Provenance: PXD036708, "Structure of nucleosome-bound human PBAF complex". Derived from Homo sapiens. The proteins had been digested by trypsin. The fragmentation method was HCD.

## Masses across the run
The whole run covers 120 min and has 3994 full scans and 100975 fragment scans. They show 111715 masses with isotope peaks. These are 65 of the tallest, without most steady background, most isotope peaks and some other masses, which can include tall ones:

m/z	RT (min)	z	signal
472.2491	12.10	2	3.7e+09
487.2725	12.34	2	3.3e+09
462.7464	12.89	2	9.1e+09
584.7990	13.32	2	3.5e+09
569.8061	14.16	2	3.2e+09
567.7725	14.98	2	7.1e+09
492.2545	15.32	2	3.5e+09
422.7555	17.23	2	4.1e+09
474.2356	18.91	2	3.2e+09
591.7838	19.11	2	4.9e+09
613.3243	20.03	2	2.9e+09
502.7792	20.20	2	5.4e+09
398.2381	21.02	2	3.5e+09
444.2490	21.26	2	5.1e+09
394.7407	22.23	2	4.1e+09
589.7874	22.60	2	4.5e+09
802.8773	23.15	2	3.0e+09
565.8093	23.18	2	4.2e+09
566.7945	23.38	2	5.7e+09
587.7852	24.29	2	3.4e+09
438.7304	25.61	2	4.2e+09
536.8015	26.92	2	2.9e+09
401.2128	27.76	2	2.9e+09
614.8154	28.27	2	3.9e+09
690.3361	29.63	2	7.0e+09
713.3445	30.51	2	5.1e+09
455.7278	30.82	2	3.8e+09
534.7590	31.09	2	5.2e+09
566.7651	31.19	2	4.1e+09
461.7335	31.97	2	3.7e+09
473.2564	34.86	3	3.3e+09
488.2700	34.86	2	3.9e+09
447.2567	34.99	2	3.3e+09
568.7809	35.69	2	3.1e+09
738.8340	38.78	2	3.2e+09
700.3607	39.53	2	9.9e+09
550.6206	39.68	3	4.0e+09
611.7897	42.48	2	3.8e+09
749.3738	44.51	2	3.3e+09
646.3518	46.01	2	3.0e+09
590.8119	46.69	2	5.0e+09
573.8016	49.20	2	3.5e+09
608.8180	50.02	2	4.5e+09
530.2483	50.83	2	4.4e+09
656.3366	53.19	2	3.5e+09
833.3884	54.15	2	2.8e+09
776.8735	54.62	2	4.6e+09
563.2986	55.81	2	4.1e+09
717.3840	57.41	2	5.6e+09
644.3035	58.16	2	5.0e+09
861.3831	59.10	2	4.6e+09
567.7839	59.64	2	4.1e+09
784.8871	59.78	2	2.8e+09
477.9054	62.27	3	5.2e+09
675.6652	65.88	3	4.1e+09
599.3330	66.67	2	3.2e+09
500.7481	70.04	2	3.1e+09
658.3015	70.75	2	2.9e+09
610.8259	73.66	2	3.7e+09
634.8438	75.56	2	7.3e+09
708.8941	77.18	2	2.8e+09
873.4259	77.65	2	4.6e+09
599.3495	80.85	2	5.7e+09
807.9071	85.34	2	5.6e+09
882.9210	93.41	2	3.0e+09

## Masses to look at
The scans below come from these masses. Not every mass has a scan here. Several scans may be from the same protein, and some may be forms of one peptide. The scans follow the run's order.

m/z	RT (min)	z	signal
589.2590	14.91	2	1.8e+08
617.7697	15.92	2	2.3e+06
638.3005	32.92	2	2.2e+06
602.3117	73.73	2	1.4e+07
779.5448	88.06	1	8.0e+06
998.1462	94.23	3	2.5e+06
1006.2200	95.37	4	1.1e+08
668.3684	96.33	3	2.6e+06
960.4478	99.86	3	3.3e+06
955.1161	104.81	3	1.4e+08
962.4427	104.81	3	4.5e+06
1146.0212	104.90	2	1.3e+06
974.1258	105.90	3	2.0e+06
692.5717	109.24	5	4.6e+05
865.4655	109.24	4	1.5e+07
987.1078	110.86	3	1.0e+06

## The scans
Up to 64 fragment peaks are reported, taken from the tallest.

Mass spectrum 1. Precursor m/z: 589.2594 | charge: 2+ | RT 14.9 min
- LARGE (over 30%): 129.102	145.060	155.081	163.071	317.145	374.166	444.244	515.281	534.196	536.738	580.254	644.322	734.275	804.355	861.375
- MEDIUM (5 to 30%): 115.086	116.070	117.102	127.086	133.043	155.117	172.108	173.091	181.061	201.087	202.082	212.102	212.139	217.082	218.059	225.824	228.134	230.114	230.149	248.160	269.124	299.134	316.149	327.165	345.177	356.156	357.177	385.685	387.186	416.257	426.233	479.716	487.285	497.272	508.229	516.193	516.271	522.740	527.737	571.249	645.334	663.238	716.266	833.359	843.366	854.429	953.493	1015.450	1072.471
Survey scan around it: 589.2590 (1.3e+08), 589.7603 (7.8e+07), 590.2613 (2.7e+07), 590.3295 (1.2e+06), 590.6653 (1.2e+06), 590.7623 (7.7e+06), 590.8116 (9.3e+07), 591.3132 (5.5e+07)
Fragment matches: y2 = 163.071; y4 = 317.145; y5 = 374.166; y6 = 534.196; y7 = 663.238; y8 = 734.275; b2 = 230.149; b3 = 345.177; b4 = 444.244; b5 = 515.281; b6 = 644.322; b7 = 804.355; b8 = 861.375; b9++ = 479.716; b10 = 1015.450; b10++ = 508.229; b11 = 1072.471; b11++ = 536.738; y2-H2O = 145.060; y3-H2O = 202.082; y4-H2O = 299.134; y5-H2O = 356.156; y8-H2O = 716.266; b2-H2O = 212.139; b3-H2O = 327.165; b4-H2O = 426.233; b5-H2O = 497.272; b8-H2O = 843.366; b11-H2O++ = 527.737; a5 = 487.285; prec-H2O++ = 580.254; int GP-CO = 127.086; int GP = 155.081; int AE-CO = 173.091; int AE = 201.087; int GPG = 212.102; int TD = 217.082; int C[+57.0215]G = 218.059; int GPGG = 269.124; int TDV = 316.149; int TDVA = 387.186; imm C(cam) = 133.043
Suggested sequence: KTDVAEC[+57.0215]GPGGS (almost certain)

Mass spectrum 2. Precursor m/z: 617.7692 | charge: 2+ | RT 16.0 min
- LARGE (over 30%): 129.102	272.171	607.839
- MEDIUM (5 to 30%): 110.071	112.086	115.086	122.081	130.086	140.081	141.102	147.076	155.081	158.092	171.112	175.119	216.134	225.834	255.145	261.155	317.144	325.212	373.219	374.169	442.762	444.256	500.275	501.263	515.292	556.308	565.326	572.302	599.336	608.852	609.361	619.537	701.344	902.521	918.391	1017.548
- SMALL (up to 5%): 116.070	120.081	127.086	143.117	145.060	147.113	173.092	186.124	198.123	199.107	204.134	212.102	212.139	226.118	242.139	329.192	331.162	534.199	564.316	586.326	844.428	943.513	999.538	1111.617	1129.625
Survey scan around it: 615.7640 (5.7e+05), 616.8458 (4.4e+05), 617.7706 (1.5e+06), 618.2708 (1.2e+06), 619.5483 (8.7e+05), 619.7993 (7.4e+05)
Fragment matches: y4 = 317.144; y5 = 374.169; y6 = 534.199; b4 = 501.263; b5 = 572.302; b6 = 701.344; b8 = 918.391; y2-H2O = 145.060; b2-H2O = 212.139
Suggested sequence: KTD[+57.0215]VAEC[+57.0215]GPGGS (less likely) or K[+57.0215]TDVAEC[+57.0215]GPGGS (less likely) or [+57.0215]-KTDVAEC[+57.0215]GPGGS (less likely)
Too few site-determining ions to place the modification firmly.

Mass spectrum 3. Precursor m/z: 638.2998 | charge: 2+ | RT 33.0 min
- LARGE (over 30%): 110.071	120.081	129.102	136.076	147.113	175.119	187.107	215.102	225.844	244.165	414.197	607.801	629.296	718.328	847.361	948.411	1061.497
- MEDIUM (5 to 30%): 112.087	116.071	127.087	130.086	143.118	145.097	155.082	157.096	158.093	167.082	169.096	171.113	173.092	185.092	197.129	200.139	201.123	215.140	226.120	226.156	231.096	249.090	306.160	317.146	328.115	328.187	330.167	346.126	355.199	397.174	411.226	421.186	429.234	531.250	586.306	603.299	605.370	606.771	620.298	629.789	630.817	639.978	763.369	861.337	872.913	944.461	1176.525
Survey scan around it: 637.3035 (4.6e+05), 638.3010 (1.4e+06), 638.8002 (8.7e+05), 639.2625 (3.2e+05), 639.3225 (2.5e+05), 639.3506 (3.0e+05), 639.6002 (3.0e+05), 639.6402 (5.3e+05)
Fragment matches: y1 = 147.113; y2 = 244.165; y5 = 603.299; y6 = 718.328; y7 = 847.361; y8 = 948.411; y9 = 1061.497; y9++ = 531.250; y10 = 1176.525; b2 = 215.102; b3 = 328.187; b4 = 429.234; y1-H2O = 129.102; y1-NH3 = 130.086; y2-H2O = 226.156; y3-H2O = 355.199; b4-H2O = 411.226; a2 = 187.107; prec-H2O++ = 629.296; prec-NH3++ = 629.789; int LT-H2O = 197.129; int LT = 215.140; int TE = 231.096; int TED-H2O = 328.115; int DLT = 330.167; int TED = 346.126
Suggested sequence: VDLTEDTEEPK (almost certain)

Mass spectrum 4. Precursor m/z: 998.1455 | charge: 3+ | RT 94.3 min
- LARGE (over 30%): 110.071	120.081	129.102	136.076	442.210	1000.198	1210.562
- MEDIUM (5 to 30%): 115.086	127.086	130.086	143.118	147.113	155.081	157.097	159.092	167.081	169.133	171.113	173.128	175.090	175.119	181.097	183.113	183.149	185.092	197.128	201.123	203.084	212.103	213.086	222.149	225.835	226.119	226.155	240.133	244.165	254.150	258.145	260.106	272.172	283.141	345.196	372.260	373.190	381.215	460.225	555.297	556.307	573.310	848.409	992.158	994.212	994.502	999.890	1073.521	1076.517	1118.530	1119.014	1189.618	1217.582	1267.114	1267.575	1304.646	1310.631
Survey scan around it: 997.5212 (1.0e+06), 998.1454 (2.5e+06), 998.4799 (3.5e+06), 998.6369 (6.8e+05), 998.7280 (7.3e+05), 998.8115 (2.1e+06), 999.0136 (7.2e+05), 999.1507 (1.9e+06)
Fragment matches: y1 = 147.113; y3 = 372.260; y9 = 1076.517; y10 = 1189.618; y11 = 1304.646; y19++ = 1118.530; y21++ = 1210.562; y22++ = 1267.114; y23++ = 1310.631; b2 = 203.084; b3 = 260.106; b4 = 373.190; b5 = 460.225; b6 = 573.310; y1-H2O = 129.102; y1-NH3 = 130.086; b5-H2O = 442.210; b6-H2O = 555.297; a2 = 175.090; a4 = 345.196; prec-H2O+++ = 992.158; int GIS-H2O = 240.133; int GIS = 258.145; int PSPV = 381.215; imm F = 120.081
Suggested sequence: AMGISIPSPVMENN[+0.9840]FVDLTEDTEEPKK (about even) or AMGISIPSPVMEN[+0.9840]NFVDLTEDTEEPKK (about even)
Too few site-determining ions to place the modification firmly.

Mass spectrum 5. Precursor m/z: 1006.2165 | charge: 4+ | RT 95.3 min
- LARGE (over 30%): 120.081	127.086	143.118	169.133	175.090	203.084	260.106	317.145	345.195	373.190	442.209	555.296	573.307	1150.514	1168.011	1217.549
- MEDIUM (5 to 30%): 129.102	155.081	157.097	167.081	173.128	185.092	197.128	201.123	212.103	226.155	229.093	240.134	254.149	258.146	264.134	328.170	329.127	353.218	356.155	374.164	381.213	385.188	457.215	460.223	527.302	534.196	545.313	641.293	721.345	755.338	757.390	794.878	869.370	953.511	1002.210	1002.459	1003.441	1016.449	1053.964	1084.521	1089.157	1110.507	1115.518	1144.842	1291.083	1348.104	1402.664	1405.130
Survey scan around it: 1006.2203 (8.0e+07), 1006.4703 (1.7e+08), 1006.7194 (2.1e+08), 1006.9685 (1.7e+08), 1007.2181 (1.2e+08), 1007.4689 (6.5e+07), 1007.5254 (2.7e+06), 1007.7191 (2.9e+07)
Relative to scan 1, the neutral mass is about 2844.33 Da heavier. The peaks in common include scan 1's y4, y5 and y6.
Fragment matches: y4 = 317.145; y5 = 374.164; y6 = 534.196; y14 = 1402.664; y19++ = 1003.441; y20++ = 1053.964; y21++ = 1110.507; y22++ = 1168.011; y23++ = 1217.549; y24++ = 1291.083; y25++ = 1348.104; y26++ = 1405.130; y30+++ = 1089.157; y32+++ = 1150.514; b2 = 203.084; b3 = 260.106; b4 = 373.190; b5 = 460.223; b6 = 573.307; b8 = 757.390; b10 = 953.511; y5-H2O = 356.155; b5-H2O = 442.209; b6-H2O = 555.296; a2 = 175.090; a4 = 345.195; a6 = 545.313; int GP-CO = 127.086; int GP = 155.081; int PS-CO = 157.097; int PS-H2O = 167.081; int PV-CO = 169.133; int IS-CO = 173.128; int PS = 185.092; int PV = 197.128; int IS = 201.123; int GPG = 212.103; int PK = 226.155; int NN = 229.093; int GIS-H2O = 240.134; int GIS = 258.146; int PVM = 328.170; int PSPV = 381.213; int PVME = 457.215; int PSPVME = 641.293; imm F = 120.081
Suggested sequence: AMGISIPSPVMENNFVDLTEDTEEPKKTDVAEC[+57.0215]GPGGS (almost certain)

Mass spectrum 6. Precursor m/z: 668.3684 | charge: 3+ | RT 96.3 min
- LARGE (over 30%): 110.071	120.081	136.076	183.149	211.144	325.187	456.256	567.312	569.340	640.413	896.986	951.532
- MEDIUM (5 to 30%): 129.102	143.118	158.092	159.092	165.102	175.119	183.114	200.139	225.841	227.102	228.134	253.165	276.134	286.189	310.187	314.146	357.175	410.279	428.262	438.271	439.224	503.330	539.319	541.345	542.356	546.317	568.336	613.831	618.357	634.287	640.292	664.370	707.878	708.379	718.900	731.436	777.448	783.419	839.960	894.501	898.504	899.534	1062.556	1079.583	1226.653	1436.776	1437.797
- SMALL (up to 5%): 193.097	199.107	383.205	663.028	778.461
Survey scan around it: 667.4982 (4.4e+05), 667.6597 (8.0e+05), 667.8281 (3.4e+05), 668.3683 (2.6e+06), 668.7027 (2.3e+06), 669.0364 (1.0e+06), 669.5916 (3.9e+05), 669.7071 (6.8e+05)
Fragment matches: y1 = 175.119; y4 = 503.330; y5 = 618.357; y6 = 731.436; y7 = 894.501; y8 = 951.532; y9 = 1079.583; y10 = 1226.653; y10++ = 613.831; y12 = 1436.776; y12++ = 718.900; y13++ = 783.419; y14++ = 839.960; y15++ = 896.986; b2 = 211.144; b3 = 325.187; b4 = 438.271; b5 = 567.312; b6 = 664.370; b7 = 777.448; y1-NH3 = 158.092; y2-NH3 = 286.189; y3-NH3++ = 200.139; y9-NH3 = 1062.556; a2 = 183.149; a4 = 410.279; a5 = 539.319; int EP-CO = 199.107; int EP = 227.102; int IN = 228.134; int FQ = 276.134; int NLE = 357.175; imm F = 120.081; imm Y = 136.076
Suggested sequence: PINLEPIFQGYIDSLKR (almost certain)

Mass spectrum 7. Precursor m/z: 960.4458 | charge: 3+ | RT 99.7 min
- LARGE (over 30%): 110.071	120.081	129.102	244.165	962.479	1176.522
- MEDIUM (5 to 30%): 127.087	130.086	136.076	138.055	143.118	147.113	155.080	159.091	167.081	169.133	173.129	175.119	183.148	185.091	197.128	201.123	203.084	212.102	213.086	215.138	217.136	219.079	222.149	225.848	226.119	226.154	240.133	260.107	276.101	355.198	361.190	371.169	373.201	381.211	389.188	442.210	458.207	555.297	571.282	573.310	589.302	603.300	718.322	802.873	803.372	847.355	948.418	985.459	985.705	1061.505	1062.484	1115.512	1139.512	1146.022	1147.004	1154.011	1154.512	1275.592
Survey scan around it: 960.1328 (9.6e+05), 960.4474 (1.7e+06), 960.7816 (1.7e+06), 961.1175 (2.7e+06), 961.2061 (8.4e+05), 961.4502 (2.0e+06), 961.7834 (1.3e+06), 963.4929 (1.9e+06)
Against scan 3, the neutral mass is about 1603.73 Da heavier. Recurring here: scan 3's y1, y2, y5, y6, y7, y8, y9 and y10.
Fragment matches: y1 = 147.113; y2 = 244.165; y3 = 373.201; y5 = 603.300; y6 = 718.322; y7 = 847.355; y8 = 948.418; y9 = 1061.505; y10 = 1176.522; y11 = 1275.592; y20++ = 1146.022; b2 = 219.079; b3 = 276.101; b4 = 389.188; b6 = 589.302; y1-H2O = 129.102; y1-NH3 = 130.086; y2-H2O = 226.154; y3-H2O = 355.198; b2-CH4SO = 155.080; b3-CH4SO = 212.102; b4-H2O = 371.169; b5-H2O = 458.207; b6-H2O = 571.282; a4 = 361.190; int PSPV = 381.211; imm F = 120.081
Suggested sequence: AM[+15.9949]GISIPSPVMENNFVDLTEDTEEPK (highly likely) or AMGISIPSPVM[+15.9949]ENNFVDLTEDTEEPK (less likely)
Too few site-determining ions to place the modification firmly.

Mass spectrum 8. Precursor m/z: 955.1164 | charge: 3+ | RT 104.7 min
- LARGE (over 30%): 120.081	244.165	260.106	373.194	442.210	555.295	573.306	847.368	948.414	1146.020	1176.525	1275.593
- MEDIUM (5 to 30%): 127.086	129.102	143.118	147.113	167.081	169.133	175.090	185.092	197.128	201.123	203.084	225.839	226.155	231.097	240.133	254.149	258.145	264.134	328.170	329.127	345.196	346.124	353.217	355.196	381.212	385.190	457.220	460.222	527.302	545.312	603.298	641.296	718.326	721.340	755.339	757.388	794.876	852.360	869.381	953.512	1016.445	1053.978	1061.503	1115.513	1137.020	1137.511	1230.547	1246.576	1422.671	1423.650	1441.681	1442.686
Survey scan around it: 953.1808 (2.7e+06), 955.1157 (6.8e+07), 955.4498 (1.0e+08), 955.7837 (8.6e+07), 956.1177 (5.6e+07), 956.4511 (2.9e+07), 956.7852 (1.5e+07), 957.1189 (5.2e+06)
Compared with scan 7, this peptide measures about 15.99 Da lighter. Recurring here: that scan's y5, y6, y7, y8, y9, y10, y11 and y20++. Shifted by that mass: scan 7's b3 to 260.106, b4 to 373.194, b6 to 573.306.
Fragment matches: y1 = 147.113; y2 = 244.165; y5 = 603.298; y6 = 718.326; y7 = 847.368; y8 = 948.414; y9 = 1061.503; y10 = 1176.525; y11 = 1275.593; y12 = 1422.671; y18++ = 1053.978; y20++ = 1146.020; b2 = 203.084; b3 = 260.106; b4 = 373.194; b5 = 460.222; b6 = 573.306; b8 = 757.388; b10 = 953.512; b14 = 1441.681; y1-H2O = 129.102; y2-H2O = 226.155; y3-H2O = 355.196; y20-H2O++ = 1137.020; y20-NH3++ = 1137.511; b5-H2O = 442.210; b6-H2O = 555.295; a2 = 175.090; a4 = 345.196; a6 = 545.312; int PS-H2O = 167.081; int PV-CO = 169.133; int PS = 185.092; int PV = 197.128; int IS = 201.123; int TE = 231.097; int GIS-H2O = 240.133; int GIS = 258.145; int PVM = 328.170; int TED = 346.124; int PSPV = 381.212; int PSPVME = 641.296; imm F = 120.081; b14 13C = 1442.686
Suggested sequence: AMGISIPSPVMENNFVDLTEDTEEPK (almost certain)

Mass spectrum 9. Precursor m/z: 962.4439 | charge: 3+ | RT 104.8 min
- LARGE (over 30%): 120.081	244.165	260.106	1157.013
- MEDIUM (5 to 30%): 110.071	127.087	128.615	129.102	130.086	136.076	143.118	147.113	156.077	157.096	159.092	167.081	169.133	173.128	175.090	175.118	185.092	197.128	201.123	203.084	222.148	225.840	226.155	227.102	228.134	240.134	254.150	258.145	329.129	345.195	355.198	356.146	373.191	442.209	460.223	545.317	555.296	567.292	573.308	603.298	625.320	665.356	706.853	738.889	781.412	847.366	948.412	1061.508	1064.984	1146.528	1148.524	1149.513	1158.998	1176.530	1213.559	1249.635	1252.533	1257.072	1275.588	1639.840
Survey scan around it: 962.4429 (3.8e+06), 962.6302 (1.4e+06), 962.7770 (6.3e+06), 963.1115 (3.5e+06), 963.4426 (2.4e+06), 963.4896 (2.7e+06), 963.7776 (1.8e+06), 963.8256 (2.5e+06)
Against scan 8, the neutral mass is about 21.98 Da heavier. Shared peaks include that scan's y1, y2, y5, y7, y8, y9, y10 and y11. Moved by the same mass, divided by the ion's charge: scan 8's y18++ to 1064.984, y20++ to 1157.013.
Fragment matches: y1 = 147.113; y2 = 244.165; y5 = 603.298; y7 = 847.366; y8 = 948.412; y9 = 1061.508; y10 = 1176.530; y11 = 1275.588; y18++ = 1064.984; y20++ = 1157.013; y21++ = 1213.559; y22++ = 1257.072; b2 = 203.084; b3 = 260.106; b4 = 373.191; b5 = 460.223; b6 = 573.308; y1-H2O = 129.102; y1-NH3 = 130.086; y2-H2O = 226.155; y3-H2O = 355.198; b5-H2O = 442.209; b6-H2O = 555.296; a2 = 175.090; a4 = 345.195; int PS-CO = 157.096; int PS-H2O = 167.081; int PV-CO = 169.133; int IS-CO = 173.128; int PS = 185.092; int PV = 197.128; int IS = 201.123; int EP = 227.102; int GIS-H2O = 240.134; int GIS = 258.145; int EEP = 356.146; imm F = 120.081
Suggested sequence: AMGISIPSPVMENNFVDLTEDTEEPK and a sodium ion in place of a proton (+21.982 Da), position not fixed by the fragments (highly likely)

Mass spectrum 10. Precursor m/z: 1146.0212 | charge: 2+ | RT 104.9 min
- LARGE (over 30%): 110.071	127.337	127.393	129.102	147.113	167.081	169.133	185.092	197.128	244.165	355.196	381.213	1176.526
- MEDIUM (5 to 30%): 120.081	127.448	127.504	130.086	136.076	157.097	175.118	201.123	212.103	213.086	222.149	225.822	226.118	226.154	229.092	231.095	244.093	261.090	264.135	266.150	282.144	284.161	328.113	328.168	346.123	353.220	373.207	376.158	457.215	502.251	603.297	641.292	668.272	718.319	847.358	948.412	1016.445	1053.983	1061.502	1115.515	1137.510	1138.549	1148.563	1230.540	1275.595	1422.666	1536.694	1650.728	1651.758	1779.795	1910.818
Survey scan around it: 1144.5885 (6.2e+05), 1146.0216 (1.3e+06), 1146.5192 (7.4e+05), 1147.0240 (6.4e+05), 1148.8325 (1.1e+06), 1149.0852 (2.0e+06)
Against scan 8, this peptide measures about 572.30 Da lighter. Recurring here: that scan's y6, y7, y8, y9, y10, y11, y12 and y18++. Moved by the same mass: that scan's b8 to 185.092 (b2 here), b10 to 381.213 (b4 here).
Fragment matches: y1 = 147.113; y2 = 244.165; y3 = 373.207; y4 = 502.251; y5 = 603.297; y6 = 718.319; y7 = 847.358; y8 = 948.412; y9 = 1061.502; y10 = 1176.526; y11 = 1275.595; y12 = 1422.666; y13 = 1536.694; y14 = 1650.728; y15 = 1779.795; y16 = 1910.818; y18++ = 1053.983; b2 = 185.092; b3 = 282.144; b4 = 381.213; b6 = 641.292; b9 = 1016.445; b10 = 1115.515; b11 = 1230.540; y1-H2O = 129.102; y1-NH3 = 130.086; y2-H2O = 226.154; y3-H2O = 355.196; b2-H2O = 167.081; b3-H2O = 264.135; a2 = 157.097; a4 = 353.220; prec-NH3++ = 1137.510; int PV-CO = 169.133; int PV = 197.128; int TE-H2O = 213.086; int NN = 229.092; int TE = 231.095; int EN = 244.093; int ME = 261.090; int SPV-H2O = 266.150; int SPV = 284.161; int TED-H2O = 328.113; int PVM = 328.168; int TED = 346.123; int NNF = 376.158; imm F = 120.081
Suggested sequence: PSPVMENNFVDLTEDTEEPK (almost certain)

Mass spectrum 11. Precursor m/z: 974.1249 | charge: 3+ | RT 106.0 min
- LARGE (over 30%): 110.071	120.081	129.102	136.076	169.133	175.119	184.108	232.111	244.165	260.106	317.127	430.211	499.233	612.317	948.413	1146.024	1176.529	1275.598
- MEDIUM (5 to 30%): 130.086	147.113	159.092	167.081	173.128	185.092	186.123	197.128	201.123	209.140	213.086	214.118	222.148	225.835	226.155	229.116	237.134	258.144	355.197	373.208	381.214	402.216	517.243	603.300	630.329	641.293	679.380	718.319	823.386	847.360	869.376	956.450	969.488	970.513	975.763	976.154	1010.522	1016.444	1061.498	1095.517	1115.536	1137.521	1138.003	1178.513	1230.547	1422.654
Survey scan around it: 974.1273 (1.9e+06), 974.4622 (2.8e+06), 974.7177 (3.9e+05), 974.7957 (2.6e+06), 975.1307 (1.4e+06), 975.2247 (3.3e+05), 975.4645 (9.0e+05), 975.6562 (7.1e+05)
Compared with scan 8, this peptide measures about 57.03 Da heavier. Recurring here: scan 8's y6, y7, y8, y9, y10, y11, y12 and y20++. Shifted by that mass: that scan's b2 to 260.106, b3 to 317.127, b4 to 430.211, b5 to 517.243, b6 to 630.329.
Fragment matches: y1 = 147.113; y2 = 244.165; y3 = 373.208; y5 = 603.300; y6 = 718.319; y7 = 847.360; y8 = 948.413; y9 = 1061.498; y10 = 1176.529; y11 = 1275.598; y12 = 1422.654; y20++ = 1146.024; b2 = 260.106; b3 = 317.127; b4 = 430.211; b5 = 517.243; b6 = 630.329; b10 = 1010.522; y1-H2O = 129.102; y1-NH3 = 130.086; y2-H2O = 226.155; y3-H2O = 355.197; y20-NH3++ = 1137.521; b5-H2O = 499.233; b6-H2O = 612.317; a2 = 232.111; a4 = 402.216; int PS-H2O = 167.081; int PV-CO = 169.133; int IS-CO = 173.128; int PS = 185.092; int PV = 197.128; int IS = 201.123; int DL = 229.116; int GIS = 258.144; int PSPV = 381.214; int PSPVME = 641.293; imm F = 120.081
Suggested sequence: [+57.0215]-AMGISIPSPVMENNFVDLTEDTEEPK (more likely than not) or AM[+57.0215]GISIPSPVMENNFVDLTEDTEEPK (less likely)
Too few site-determining ions to place the modification firmly.

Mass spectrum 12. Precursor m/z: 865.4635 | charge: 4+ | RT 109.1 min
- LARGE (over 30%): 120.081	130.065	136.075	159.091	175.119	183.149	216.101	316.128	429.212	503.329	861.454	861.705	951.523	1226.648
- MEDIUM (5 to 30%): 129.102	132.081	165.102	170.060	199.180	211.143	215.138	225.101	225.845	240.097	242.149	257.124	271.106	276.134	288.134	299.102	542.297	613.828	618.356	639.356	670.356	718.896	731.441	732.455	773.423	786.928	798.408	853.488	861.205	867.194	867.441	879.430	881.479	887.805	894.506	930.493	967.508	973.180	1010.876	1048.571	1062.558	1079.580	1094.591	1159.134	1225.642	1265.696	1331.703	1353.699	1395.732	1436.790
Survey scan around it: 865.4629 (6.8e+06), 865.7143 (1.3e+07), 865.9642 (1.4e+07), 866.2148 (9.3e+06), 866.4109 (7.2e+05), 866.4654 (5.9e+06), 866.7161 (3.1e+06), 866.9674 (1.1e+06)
Against scan 6, the neutral mass is about 1455.74 Da heavier. Shared peaks include scan 6's y6, y7, y8, y9, y10, y10++, y12 and y12++.
Fragment matches: y1 = 175.119; y4 = 503.329; y5 = 618.356; y6 = 731.441; y7 = 894.506; y8 = 951.523; y9 = 1079.580; y10 = 1226.648; y10++ = 613.828; y12 = 1436.790; y12++ = 718.896; y20++ = 1159.134; y22++ = 1265.696; y23+++ = 887.805; y24+++ = 930.493; y25+++ = 973.180; y26+++ = 1010.876; y27+++ = 1048.571; b2 = 316.128; b3 = 429.212; b4 = 542.297; b5 = 670.356; b6 = 798.408; y9-NH3 = 1062.558; a2 = 288.134; prec-NH3++++ = 861.205; int PI-CO = 183.149; int PI = 211.143; int LQ = 242.149; int QQ = 257.124; int FQ = 276.134; imm F = 120.081; imm Y = 136.075; imm W = 159.091; prec-NH3++++ 13C = 861.454; prec-NH3++++ 13C2 = 861.705
Suggested sequence: WELLQQMNVGTRPINLEPIFQGYIDSLKR (almost certain)

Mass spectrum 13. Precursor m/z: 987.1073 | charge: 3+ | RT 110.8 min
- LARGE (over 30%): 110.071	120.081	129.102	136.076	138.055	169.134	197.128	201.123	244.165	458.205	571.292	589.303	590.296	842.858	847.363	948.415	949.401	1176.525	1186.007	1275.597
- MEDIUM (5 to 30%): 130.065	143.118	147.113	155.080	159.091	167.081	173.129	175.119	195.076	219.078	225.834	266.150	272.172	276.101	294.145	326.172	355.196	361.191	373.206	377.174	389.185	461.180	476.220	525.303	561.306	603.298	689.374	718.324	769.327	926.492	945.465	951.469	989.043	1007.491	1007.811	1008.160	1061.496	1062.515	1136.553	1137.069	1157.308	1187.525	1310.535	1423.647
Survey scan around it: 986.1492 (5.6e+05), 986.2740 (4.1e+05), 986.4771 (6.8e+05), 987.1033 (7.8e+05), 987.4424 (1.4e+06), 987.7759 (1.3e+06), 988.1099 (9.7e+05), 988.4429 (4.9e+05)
Compared with scan 7, this peptide measures about 79.98 Da heavier. Recurring here: scan 7's y3, y5, y6, y7, y8, y9, y10 and y11. Shifted by that mass, divided by the ion's charge: scan 7's y20++ to 1186.007.
Fragment matches: y1 = 147.113; y2 = 244.165; y3 = 373.206; y5 = 603.298; y6 = 718.324; y7 = 847.363; y8 = 948.415; y9 = 1061.496; y10 = 1176.525; y11 = 1275.597; y20++ = 1186.007; b2 = 219.078; b3 = 276.101; b4 = 389.185; b5 = 476.220; b6 = 589.303; y1-H2O = 129.102; y3-H2O = 355.196; b2-CH4SO = 155.080; b5-H2O = 458.205; b6-CH4SO = 525.303; b6-H2O = 571.292; a4 = 361.191; a6 = 561.306; int PV-CO = 169.134; int IS-CO = 173.129; int PV = 197.128; int IS = 201.123; int PS[+79.9663]PV = 461.180; imm F = 120.081
Suggested sequence: AM[+15.9949]GISIPS[+79.9663]PVMENNFVDLTEDTEEPK (more likely than not)

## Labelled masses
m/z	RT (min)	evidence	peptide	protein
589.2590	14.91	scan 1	KTDVAEC[+57.0215]GPGGS	BRD7
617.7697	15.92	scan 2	KTD[+57.0215]VAEC[+57.0215]GPGGS (only a guess)	BRD7, if the peptide is right
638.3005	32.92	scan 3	VDLTEDTEEPK	BRD7
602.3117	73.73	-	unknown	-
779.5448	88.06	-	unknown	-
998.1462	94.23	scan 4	AMGISIPSPVMENN[+0.9840]FVDLTEDTEEPKK (site uncertain)	BRD7
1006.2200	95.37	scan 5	AMGISIPSPVMENNFVDLTEDTEEPKKTDVAEC[+57.0215]GPGGS	BRD7
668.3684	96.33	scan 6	PINLEPIFQGYIDSLKR	KRT2 (or a close relative), a contaminant
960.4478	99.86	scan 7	AM[+15.9949]GISIPSPVMENNFVDLTEDTEEPK (site uncertain)	BRD7
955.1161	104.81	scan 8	AMGISIPSPVMENNFVDLTEDTEEPK	BRD7
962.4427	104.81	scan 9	AMGISIPSPVMENNFVDLTEDTEEPK, carrying a sodium ion in place of a proton (+21.982 Da) at an undetermined site	BRD7
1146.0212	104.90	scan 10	PSPVMENNFVDLTEDTEEPK	BRD7
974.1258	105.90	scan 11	[+57.0215]-AMGISIPSPVMENNFVDLTEDTEEPK (uncertain)	BRD7, if the peptide is right
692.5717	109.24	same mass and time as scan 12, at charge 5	WELLQQMNVGTRPINLEPIFQGYIDSLKR	KRT2 (or a close relative), a contaminant
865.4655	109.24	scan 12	WELLQQMNVGTRPINLEPIFQGYIDSLKR	KRT2 (or a close relative), a contaminant
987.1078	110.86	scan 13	AM[+15.9949]GISIPS[+79.9663]PVMENNFVDLTEDTEEPK (uncertain)	BRD7, if the peptide is right

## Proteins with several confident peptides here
- Scans 1, 3, 4, 5, 7, 8, 9 and 10: 6 peptides of Bromodomain-containing protein 7 (BRD7, Q9NPI1). These scans cover residues 614-651 of its 651 residues. Scans 2, 11 and 13 may belong here too.
- Scans 6 and 12: 2 peptides of Keratin, type II cytoskeletal 2 epidermal (KRT2, P35908), a common contaminant. These scans cover residues 210-238 of its 639 residues.